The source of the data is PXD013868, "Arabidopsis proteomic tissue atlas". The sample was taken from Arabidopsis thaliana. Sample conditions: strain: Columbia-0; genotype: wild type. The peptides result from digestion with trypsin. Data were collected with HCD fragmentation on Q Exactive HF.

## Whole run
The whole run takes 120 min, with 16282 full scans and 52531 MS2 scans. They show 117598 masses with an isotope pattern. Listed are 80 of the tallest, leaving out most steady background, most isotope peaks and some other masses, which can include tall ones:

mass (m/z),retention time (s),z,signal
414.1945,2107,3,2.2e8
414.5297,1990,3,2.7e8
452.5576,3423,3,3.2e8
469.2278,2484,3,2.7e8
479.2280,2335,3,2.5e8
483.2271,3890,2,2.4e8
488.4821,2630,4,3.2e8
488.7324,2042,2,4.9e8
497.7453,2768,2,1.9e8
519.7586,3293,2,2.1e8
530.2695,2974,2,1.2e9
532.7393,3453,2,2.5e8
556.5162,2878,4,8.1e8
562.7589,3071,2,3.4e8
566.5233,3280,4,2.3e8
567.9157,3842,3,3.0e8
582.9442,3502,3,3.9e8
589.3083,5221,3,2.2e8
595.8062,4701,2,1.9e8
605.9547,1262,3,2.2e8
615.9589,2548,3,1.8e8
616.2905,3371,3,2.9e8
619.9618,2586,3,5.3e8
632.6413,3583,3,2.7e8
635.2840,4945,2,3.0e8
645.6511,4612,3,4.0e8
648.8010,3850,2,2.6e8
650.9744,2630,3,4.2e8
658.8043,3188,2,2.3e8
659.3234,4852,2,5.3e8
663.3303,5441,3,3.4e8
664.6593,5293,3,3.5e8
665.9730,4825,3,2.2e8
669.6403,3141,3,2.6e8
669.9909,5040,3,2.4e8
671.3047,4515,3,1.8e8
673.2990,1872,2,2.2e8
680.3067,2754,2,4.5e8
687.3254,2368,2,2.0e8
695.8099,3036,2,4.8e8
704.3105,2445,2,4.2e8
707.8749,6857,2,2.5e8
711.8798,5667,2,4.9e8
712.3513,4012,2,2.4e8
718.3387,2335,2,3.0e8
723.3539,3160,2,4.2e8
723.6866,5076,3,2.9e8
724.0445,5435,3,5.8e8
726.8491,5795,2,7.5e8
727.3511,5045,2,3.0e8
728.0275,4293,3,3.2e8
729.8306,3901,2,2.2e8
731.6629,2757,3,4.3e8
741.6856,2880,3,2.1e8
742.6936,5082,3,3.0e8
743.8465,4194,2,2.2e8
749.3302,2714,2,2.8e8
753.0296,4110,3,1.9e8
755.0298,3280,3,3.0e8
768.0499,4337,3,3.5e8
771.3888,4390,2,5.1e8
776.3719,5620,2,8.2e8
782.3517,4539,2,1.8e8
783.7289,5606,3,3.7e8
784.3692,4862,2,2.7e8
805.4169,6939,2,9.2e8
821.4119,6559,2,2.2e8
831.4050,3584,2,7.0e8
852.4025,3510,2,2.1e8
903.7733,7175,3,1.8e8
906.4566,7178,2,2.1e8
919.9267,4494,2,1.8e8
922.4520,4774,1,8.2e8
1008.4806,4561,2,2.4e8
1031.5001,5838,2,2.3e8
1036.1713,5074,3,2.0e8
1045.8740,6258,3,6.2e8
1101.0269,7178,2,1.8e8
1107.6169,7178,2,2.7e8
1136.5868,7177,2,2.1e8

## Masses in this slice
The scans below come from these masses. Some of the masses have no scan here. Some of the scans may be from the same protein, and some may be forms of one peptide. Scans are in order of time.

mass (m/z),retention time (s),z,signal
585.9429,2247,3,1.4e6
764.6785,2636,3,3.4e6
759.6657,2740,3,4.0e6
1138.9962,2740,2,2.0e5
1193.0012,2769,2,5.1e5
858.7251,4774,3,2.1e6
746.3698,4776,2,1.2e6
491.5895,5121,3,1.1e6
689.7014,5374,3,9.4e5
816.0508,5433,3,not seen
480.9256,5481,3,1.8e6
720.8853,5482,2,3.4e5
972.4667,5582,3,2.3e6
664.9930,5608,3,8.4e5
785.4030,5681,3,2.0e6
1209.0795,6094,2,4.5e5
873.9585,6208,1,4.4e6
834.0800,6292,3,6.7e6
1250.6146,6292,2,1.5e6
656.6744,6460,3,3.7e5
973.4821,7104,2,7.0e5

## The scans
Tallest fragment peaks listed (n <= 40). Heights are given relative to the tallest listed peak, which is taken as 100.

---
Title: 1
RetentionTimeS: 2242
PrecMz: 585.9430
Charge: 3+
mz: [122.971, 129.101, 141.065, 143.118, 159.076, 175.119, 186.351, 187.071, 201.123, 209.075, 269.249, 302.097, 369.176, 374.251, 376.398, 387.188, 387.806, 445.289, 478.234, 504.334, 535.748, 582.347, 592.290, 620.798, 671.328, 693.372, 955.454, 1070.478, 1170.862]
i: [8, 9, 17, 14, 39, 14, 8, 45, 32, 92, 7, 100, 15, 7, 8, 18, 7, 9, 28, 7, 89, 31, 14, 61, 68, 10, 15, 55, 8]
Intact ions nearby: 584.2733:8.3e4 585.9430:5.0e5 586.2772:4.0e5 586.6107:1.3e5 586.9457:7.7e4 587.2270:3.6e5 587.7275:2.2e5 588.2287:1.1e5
What it could be:
1) ADDLTGIN(+0.98)DEEHAAKR: 99%
Peak annotations: 175.119 -> y1 | 374.251 -> y3 | 445.289 -> y4 | 582.347 -> y5 | 955.454 -> y8 | 478.234 -> y8^2 | 1070.478 -> y9 | 535.748 -> y9^2 | 592.290 -> y10^2 | 620.798 -> y11^2 | 671.328 -> y12^2 | 187.071 -> b2 | 302.097 -> b3 | 693.372 -> y6-H2O | 159.076 -> a2 | 387.188 -> int. DLTG

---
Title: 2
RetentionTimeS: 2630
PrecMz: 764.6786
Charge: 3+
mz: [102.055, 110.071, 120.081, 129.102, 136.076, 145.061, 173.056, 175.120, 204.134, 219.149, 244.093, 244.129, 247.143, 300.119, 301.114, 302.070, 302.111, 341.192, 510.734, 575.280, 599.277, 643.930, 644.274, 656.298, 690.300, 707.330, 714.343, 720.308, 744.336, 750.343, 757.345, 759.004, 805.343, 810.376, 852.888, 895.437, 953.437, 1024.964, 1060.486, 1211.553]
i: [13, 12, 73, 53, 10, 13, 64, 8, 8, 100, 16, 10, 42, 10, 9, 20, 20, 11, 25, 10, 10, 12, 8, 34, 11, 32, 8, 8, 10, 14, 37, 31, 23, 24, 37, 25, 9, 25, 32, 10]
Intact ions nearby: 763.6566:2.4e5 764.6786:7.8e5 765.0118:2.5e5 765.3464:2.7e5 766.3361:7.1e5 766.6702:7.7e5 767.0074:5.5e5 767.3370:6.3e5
What it could be:
1) (+43.01)-EAGSDGINKVEESKDDEEAAR: 90%
Peak annotations: 175.120 -> y1 | 575.280 -> y5 | 690.300 -> y6 | 805.343 -> y7 | 510.734 -> y9^2 | 810.376 -> y14^2 | 895.437 -> y16^2 | 1024.964 -> y19^2 | 1060.486 -> y20^2 | 707.330 -> y20^3 | 173.056 -> b1 | 244.093 -> b2 | 301.114 -> b3 | 145.061 -> a1 | 759.004 -> precursor-NH3^3 | 102.055 -> immonium E

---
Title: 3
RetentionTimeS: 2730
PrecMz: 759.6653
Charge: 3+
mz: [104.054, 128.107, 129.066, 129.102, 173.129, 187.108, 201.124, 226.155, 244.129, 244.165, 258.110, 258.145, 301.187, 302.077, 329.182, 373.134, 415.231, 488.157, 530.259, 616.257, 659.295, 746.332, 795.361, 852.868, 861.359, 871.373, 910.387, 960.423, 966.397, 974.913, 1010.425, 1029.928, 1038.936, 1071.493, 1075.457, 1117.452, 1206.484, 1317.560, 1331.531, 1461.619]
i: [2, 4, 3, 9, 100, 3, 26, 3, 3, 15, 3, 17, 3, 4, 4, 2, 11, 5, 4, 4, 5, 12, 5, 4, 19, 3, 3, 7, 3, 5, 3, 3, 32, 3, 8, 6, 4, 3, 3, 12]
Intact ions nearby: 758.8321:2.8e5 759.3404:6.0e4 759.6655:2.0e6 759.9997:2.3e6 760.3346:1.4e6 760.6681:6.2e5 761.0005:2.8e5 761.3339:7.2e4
What it could be:
1) SIGAEDDKPSAMDVDSEN(+0.98)GNPK: 98%
Peak annotations: 244.165 -> y2 | 415.231 -> y4 | 530.259 -> y5 | 659.295 -> y6 | 746.332 -> y7 | 861.359 -> y8 | 960.423 -> y9 | 1075.457 -> y10 | 1206.484 -> y11 | 1461.619 -> y14 | 795.361 -> y15^2 | 852.868 -> y16^2 | 910.387 -> y17^2 | 974.913 -> y18^2 | 1010.425 -> y19^2 | 1038.936 -> y20^2 | 201.124 -> b2 | 258.145 -> b3 | 329.182 -> b4 | 1071.493 -> b11 | 1317.560 -> b13 | 129.102 -> y1-H2O | 226.155 -> y2-H2O | 966.397 -> y18-NH3^2 | 1029.928 -> y20-H2O^2 | 173.129 -> a2 | 301.187 -> a4 | 129.066 -> int. GA | 244.129 -> int. DK | 258.110 -> int. GAE | 373.134 -> int. GAED | 104.054 -> immonium M

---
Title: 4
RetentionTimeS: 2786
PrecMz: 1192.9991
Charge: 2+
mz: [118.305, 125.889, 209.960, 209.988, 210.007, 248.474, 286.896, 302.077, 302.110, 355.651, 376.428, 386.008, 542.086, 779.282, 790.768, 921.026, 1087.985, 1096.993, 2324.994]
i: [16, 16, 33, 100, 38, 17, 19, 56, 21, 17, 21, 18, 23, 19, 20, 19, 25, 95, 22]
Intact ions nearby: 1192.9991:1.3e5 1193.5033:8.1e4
What it could be: none found

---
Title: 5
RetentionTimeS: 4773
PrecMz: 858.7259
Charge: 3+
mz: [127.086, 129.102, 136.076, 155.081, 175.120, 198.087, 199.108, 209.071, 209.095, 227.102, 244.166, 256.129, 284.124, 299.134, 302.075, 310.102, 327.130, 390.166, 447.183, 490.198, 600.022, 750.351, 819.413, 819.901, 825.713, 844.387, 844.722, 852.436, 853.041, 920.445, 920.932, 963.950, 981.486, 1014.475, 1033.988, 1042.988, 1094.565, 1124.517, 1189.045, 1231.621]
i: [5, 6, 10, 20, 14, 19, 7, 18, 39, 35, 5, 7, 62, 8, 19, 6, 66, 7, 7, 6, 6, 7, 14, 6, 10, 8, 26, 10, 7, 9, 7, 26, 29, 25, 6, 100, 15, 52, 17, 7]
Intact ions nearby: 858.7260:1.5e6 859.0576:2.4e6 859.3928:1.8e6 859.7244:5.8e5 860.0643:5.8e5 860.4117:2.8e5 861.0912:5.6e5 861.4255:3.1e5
What it could be:
1) (+43.01)-GPEYGTSSDYKDHIETC(+57.02)FGVIR: 85%
2) anything else: 15%
Peak annotations: 175.120 -> y1 | 852.436 -> y7 | 981.486 -> y8 | 1094.565 -> y9 | 1231.621 -> y10 | 819.413 -> y13^2 | 920.445 -> y15^2 | 963.950 -> y16^2 | 1014.475 -> y17^2 | 1042.988 -> y18^2 | 1124.517 -> y19^2 | 1189.045 -> y20^2 | 198.087 -> b2 | 327.130 -> b3 | 490.198 -> b4 | 1033.988 -> y18-H2O^2 | 299.134 -> a3 | 853.041 -> precursor-NH3^3 | 199.108 -> int. PE-CO | 227.102 -> int. PE | 390.166 -> int. PEY | 136.076 -> immonium Y

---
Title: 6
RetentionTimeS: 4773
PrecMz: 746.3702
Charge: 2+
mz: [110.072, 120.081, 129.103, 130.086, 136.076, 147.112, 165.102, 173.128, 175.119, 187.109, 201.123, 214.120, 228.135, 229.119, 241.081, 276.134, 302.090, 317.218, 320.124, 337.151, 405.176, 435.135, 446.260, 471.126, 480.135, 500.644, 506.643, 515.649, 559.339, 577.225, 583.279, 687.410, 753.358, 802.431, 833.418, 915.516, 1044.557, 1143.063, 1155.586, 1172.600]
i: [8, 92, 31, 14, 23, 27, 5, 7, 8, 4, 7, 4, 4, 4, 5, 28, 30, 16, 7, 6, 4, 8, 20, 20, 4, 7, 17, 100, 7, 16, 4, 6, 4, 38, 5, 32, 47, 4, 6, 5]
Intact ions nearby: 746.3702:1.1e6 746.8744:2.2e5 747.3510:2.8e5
What it could be:
1) GDFQELDQIEAVK: 99%
Peak annotations: 147.112 -> y1 | 317.218 -> y3 | 446.260 -> y4 | 559.339 -> y5 | 687.410 -> y6 | 802.431 -> y7 | 915.516 -> y8 | 1044.557 -> y9 | 320.124 -> b3 | 577.225 -> b5 | 129.103 -> y1-H2O | 130.086 -> y1-NH3 | 1155.586 -> y10-NH3 | 201.123 -> int. LD-CO | 229.119 -> int. LD | 276.134 -> int. FQ | 405.176 -> int. FQE | 120.081 -> immonium F

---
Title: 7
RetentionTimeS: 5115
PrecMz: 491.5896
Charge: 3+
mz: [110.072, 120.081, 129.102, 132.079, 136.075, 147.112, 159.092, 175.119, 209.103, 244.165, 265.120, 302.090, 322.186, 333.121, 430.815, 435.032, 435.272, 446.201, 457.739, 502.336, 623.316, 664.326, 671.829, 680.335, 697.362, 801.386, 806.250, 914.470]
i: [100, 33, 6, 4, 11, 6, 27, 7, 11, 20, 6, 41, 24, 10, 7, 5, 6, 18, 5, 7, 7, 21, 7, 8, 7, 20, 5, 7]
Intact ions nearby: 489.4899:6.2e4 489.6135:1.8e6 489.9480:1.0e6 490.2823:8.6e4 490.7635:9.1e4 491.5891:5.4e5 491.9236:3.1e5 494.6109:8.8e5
What it could be:
1) LNW(+31.99)LLHFGESPK: 90%
Peak annotations: 147.112 -> y1 | 244.165 -> y2 | 664.326 -> y6 | 801.386 -> y7 | 914.470 -> y8 | 457.739 -> y8^2 | 623.316 -> y10^2 | 680.335 -> y11^2 | 446.201 -> b3 | 129.102 -> y1-H2O | 671.829 -> y11-NH3^2 | 333.121 -> int. NW(+31.99) | 110.072 -> immonium H | 120.081 -> immonium F | 159.092 -> immonium W

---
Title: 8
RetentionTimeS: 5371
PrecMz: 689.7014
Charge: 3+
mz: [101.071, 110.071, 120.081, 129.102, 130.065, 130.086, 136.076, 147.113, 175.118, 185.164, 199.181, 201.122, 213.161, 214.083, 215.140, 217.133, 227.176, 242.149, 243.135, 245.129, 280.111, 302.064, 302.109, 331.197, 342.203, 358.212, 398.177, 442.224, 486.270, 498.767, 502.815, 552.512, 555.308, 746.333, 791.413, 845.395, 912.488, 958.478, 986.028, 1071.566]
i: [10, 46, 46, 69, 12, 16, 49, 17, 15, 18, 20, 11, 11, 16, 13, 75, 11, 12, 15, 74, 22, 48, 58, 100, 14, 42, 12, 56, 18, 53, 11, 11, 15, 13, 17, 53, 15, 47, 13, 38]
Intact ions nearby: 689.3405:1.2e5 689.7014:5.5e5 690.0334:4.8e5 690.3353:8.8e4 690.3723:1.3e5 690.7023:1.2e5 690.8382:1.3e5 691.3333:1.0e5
What it could be:
1) GNRNPEKSLLINLHSC(+57.02)SK: 90%
Peak annotations: 147.113 -> y1 | 845.395 -> y7 | 958.478 -> y8 | 1071.566 -> y9 | 442.224 -> b4 | 498.767 -> b9^2 | 555.308 -> b10^2 | 129.102 -> y1-H2O | 130.086 -> y1-NH3 | 110.071 -> immonium H
Probably co-isolated: PFLQPYHLIIVQDGDPSK/3 at m/z 689.70, with 245.129 -> b2 | 331.197 -> y3 | 358.212 -> b3 | 486.270 -> b4 | 746.333 -> y7

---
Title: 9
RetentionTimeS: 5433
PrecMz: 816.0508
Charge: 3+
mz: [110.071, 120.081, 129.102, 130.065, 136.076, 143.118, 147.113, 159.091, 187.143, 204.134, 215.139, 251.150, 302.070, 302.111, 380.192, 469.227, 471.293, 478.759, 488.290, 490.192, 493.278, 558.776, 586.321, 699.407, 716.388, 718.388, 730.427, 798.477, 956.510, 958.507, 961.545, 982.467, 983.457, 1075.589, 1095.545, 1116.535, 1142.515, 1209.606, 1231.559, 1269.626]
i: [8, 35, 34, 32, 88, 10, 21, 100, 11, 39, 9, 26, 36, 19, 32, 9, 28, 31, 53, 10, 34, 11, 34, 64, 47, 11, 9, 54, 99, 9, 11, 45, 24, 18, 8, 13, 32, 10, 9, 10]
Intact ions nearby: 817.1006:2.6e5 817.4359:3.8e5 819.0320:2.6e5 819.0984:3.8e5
What it could be:
1) KVYGGDGGSYSAWC(+57.02)PEELPMLK with an M+2 precursor: 90%
Peak annotations: 147.113 -> y1 | 488.290 -> y4 | 956.510 -> y8 | 478.759 -> y8^2 | 1116.535 -> y9 | 558.776 -> y9^2 | 1142.515 -> b12 | 129.102 -> y1-H2O | 469.227 -> int. PEEL | 136.076 -> immonium Y | 159.091 -> immonium W

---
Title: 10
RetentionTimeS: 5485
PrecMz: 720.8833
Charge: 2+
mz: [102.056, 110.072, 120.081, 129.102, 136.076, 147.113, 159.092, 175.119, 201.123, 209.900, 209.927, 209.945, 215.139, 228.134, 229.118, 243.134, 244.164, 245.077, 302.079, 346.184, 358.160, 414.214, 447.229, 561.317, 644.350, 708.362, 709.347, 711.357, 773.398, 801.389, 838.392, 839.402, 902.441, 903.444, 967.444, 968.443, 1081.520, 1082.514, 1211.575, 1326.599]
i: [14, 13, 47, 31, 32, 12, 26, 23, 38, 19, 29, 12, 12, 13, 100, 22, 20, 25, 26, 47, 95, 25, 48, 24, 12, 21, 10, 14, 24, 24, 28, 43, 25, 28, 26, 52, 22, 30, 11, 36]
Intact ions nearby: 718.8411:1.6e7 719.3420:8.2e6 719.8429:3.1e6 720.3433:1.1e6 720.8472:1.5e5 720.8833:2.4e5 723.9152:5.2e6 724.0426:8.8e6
Compared with scan 7, this peptide measures about 31.99 Da lighter. Recurring here: scan 7's y1, y2 and y7. Shifted by that mass: that scan's b3 to 414.214.
What it could be:
1) LNWLLHFGESPK: 90%
Peak annotations: 147.113 -> y1 | 244.164 -> y2 | 801.389 -> y7 | 228.134 -> b2 | 414.214 -> b3 | 129.102 -> y1-H2O | 102.056 -> immonium E | 110.072 -> immonium H | 120.081 -> immonium F | 159.092 -> immonium W

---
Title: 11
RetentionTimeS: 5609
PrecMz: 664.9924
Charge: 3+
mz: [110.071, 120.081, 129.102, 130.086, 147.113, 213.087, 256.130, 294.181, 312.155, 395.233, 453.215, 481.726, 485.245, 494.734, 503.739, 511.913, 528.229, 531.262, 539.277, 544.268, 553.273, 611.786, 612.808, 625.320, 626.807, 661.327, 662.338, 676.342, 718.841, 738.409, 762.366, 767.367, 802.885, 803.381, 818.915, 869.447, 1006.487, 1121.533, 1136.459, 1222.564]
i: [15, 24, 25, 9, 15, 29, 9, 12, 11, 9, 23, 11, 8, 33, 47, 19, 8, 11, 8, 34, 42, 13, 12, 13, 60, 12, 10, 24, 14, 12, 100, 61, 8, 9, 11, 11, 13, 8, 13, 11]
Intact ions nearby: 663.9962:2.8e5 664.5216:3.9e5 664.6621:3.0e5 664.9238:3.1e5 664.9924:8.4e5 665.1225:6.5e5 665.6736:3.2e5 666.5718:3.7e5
What it could be:
1) KTEYESFVTFATEYFK with an M+3 precursor: 45%
2) PSLEKEKDPMAGIMGMMK: 20%
3) anything else: 35%
Peak annotations, assuming the first: 147.113 -> y1 | 294.181 -> y2 | 453.215 -> y7^2 | 1006.487 -> y8 | 503.739 -> y8^2 | 553.273 -> y9^2 | 626.807 -> y10^2 | 767.367 -> b13^2 | 129.102 -> y1-H2O | 130.086 -> y1-NH3 | 494.734 -> y8-H2O^2 | 544.268 -> y9-H2O^2 | 661.327 -> y11-H2O^2 | 120.081 -> immonium F

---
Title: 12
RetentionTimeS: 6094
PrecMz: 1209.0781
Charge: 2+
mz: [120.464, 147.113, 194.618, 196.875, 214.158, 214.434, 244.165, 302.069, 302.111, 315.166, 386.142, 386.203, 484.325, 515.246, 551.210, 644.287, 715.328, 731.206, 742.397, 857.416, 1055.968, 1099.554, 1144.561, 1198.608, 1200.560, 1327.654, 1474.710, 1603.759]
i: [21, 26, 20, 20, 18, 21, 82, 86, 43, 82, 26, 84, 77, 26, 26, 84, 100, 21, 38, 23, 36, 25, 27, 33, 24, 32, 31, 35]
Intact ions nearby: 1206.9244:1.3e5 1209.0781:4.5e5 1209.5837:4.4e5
What it could be:
1) (+43.01)-SLAAEEAVEFEVEIDNNNRPK: 90%
Peak annotations: 147.113 -> y1 | 244.165 -> y2 | 742.397 -> y6 | 857.416 -> y7 | 1099.554 -> y9 | 1198.608 -> y10 | 1327.654 -> y11 | 1474.710 -> y12 | 1603.759 -> y13 | 315.166 -> b3 | 386.203 -> b4 | 515.246 -> b5 | 644.287 -> b6 | 715.328 -> b7 | 1200.560 -> precursor-NH3^2

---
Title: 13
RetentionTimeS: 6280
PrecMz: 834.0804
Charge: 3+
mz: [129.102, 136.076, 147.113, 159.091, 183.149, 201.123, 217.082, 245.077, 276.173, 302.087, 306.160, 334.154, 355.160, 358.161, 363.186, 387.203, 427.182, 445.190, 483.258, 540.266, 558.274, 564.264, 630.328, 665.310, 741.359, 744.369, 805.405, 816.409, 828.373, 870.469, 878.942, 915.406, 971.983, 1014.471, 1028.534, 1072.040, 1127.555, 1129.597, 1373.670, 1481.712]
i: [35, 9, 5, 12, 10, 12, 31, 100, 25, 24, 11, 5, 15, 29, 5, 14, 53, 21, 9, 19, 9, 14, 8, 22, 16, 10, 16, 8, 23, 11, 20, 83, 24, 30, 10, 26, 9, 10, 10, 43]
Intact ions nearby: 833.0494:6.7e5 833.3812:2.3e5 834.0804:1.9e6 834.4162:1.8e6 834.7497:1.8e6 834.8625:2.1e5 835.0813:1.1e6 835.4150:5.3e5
What it could be:
1) DEISLWFKPQELVSYTSNSEK: 99%
Peak annotations: 147.113 -> y1 | 363.186 -> y3 | 564.264 -> y5 | 665.310 -> y6 | 828.373 -> y7 | 915.406 -> y8 | 1014.471 -> y9 | 1127.555 -> y10 | 1481.712 -> y13 | 741.359 -> y13^2 | 805.405 -> y14^2 | 878.942 -> y15^2 | 971.983 -> y16^2 | 1028.534 -> y17^2 | 1072.040 -> y18^2 | 245.077 -> b2 | 358.161 -> b3 | 445.190 -> b4 | 558.274 -> b5 | 1373.670 -> b11 | 129.102 -> y1-H2O | 427.182 -> b4-H2O | 540.266 -> b5-H2O | 217.082 -> a2 | 201.123 -> int. IS | 276.173 -> int. FK | 306.160 -> int. WF-CO | 334.154 -> int. WF | 355.160 -> int. PQE | 387.203 -> int. SLW | 483.258 -> int. KPQE | 136.076 -> immonium Y | 159.091 -> immonium W

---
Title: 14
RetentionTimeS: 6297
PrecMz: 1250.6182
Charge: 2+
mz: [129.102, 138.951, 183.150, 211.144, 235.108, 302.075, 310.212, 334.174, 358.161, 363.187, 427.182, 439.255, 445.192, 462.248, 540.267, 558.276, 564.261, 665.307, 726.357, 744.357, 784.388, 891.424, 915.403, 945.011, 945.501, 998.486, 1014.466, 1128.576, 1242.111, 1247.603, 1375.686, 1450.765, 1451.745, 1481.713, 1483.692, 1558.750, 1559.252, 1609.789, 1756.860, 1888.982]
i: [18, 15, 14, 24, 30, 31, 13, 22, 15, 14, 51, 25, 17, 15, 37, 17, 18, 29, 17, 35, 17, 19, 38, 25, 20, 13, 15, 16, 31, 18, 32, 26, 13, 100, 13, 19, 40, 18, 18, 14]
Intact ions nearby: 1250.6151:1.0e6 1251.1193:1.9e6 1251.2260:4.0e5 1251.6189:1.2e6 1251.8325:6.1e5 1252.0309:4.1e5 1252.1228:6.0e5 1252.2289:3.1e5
Same neutral mass as scan 13, at another charge and at about the same time. Shared peaks include that scan's b4, b5, y3, y5, y6, y8, y9 and y13.
What it could be:
1) DEISLWFKPQELVSYTSNSEK: 99%
Peak annotations: 363.187 -> y3 | 564.261 -> y5 | 665.307 -> y6 | 915.403 -> y8 | 1014.466 -> y9 | 1481.713 -> y13 | 1609.789 -> y14 | 1756.860 -> y15 | 1128.576 -> y19^2 | 358.161 -> b3 | 445.192 -> b4 | 558.276 -> b5 | 744.357 -> b6 | 891.424 -> b7 | 129.102 -> y1-H2O | 427.182 -> b4-H2O | 540.267 -> b5-H2O | 1242.111 -> precursor-NH3^2 | 462.248 -> int. WFK

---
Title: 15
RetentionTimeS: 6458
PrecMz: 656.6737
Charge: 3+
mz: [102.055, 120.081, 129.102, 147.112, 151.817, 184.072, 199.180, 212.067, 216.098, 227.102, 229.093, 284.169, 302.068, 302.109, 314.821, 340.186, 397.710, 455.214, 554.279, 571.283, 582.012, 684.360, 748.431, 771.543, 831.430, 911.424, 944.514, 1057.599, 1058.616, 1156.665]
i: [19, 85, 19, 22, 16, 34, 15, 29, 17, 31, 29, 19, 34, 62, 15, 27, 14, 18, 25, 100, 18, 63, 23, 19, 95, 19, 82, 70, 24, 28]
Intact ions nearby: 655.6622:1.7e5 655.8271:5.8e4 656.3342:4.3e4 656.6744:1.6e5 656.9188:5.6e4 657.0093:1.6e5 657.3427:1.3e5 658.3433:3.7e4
What it could be:
1) NNEDPELVILFLGETHK: 99%
Peak annotations: 147.112 -> y1 | 284.169 -> y2 | 571.283 -> y5 | 684.360 -> y6 | 831.430 -> y7 | 944.514 -> y8 | 1057.599 -> y9 | 1156.665 -> y10 | 748.431 -> y13^2 | 229.093 -> b2 | 911.424 -> b8 | 129.102 -> y1-H2O | 212.067 -> b2-NH3 | 227.102 -> int. PE | 340.186 -> int. PEL | 455.214 -> int. DPEL | 102.055 -> immonium E | 120.081 -> immonium F

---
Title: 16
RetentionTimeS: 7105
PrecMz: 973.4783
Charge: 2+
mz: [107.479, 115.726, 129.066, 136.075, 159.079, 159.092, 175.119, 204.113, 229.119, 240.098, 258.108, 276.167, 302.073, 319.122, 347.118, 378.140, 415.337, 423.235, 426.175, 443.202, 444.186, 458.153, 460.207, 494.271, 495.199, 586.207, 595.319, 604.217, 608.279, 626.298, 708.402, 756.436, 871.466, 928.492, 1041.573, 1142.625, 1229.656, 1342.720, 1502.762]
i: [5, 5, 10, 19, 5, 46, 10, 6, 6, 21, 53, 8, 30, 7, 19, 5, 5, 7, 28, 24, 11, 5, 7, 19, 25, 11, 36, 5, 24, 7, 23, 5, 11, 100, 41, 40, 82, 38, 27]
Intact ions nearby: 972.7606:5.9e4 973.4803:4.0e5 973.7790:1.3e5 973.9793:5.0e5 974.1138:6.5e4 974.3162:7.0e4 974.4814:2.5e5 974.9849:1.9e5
What it could be:
1) EQWC(+57.02)LSTLGYLTAFTR: 99%
Peak annotations: 175.119 -> y1 | 276.167 -> y2 | 423.235 -> y3 | 494.271 -> y4 | 595.319 -> y5 | 708.402 -> y6 | 871.466 -> y7 | 928.492 -> y8 | 1041.573 -> y9 | 1142.625 -> y10 | 1229.656 -> y11 | 1502.762 -> y13 | 258.108 -> b2 | 444.186 -> b3 | 604.217 -> b4 | 240.098 -> b2-H2O | 426.175 -> b3-H2O | 586.207 -> b4-H2O | 319.122 -> int. WC(+57.02)-CO | 347.118 -> int. WC(+57.02) | 136.075 -> immonium Y | 159.092 -> immonium W

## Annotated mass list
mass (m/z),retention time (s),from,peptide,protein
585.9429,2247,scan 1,ADDLTGIN(+0.98)DEEHAAKR,NAI2
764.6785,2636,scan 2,(+43.01)-EAGSDGINKVEESKDDEEAAR,NAI2
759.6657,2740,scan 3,SIGAEDDKPSAMDVDSEN(+0.98)GNPK,ABH1
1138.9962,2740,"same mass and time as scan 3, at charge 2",SIGAEDDKPSAMDVDSEN(+0.98)GNPK,ABH1
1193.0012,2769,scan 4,unknown,-
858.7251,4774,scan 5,(+43.01)-GPEYGTSSDYKDHIETC(+57.02)FGVIR,ABH1
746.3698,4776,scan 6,GDFQELDQIEAVK,HACL
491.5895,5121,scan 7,LNW(+31.99)LLHFGESPK,HACL
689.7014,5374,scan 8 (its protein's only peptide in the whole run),GNRNPEKSLLINLHSC(+57.02)SK,PRORP3 (rests on one peptide)
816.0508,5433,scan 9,KVYGGDGGSYSAWC(+57.02)PEELPMLK with an M+2 precursor,hypothetical protein (A0A7G2DV64)
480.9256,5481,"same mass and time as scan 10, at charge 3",LNWLLHFGESPK,HACL
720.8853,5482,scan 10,LNWLLHFGESPK,HACL
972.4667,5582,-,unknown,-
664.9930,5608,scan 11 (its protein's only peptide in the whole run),KTEYESFVTFATEYFK with an M+3 precursor (only a guess),"FAB1D, if the peptide is right (rests on one peptide)"
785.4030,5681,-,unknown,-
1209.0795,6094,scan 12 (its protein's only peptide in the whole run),(+43.01)-SLAAEEAVEFEVEIDNNNRPK,CSP2 (rests on one peptide)
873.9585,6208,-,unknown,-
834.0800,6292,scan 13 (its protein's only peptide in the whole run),DEISLWFKPQELVSYTSNSEK,NDPK3 (rests on one peptide)
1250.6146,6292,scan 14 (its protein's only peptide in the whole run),DEISLWFKPQELVSYTSNSEK,NDPK3 (rests on one peptide)
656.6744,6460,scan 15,NNEDPELVILFLGETHK,hypothetical protein (A0A7G2DV64)
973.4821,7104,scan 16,EQWC(+57.02)LSTLGYLTAFTR,ABH1

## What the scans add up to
- Scans 1 and 2: 2 peptides of TSA1-like protein (NAI2, Q9LSB4). These scans cover residues 127-147 and 209-224 of its 772 residues.
- Scans 3, 5 and 16: 3 peptides of Nuclear cap-binding protein subunit 1 (ABH1, Q9SIU2). These scans cover residues 15-36, 763-784 and 793-808 of its 848 residues.
- Scans 6, 7 and 10: 2 peptides of 2-hydroxyacyl-CoA lyase (HACL, Q9LF46). These scans cover residues 118-130 and 286-297 of its 572 residues.
- Scans 9 and 15: 2 peptides of hypothetical protein (AT9943_LOCUS613, A0A7G2DV64). These scans cover residues 12-33 and 102-118 of its 703 residues.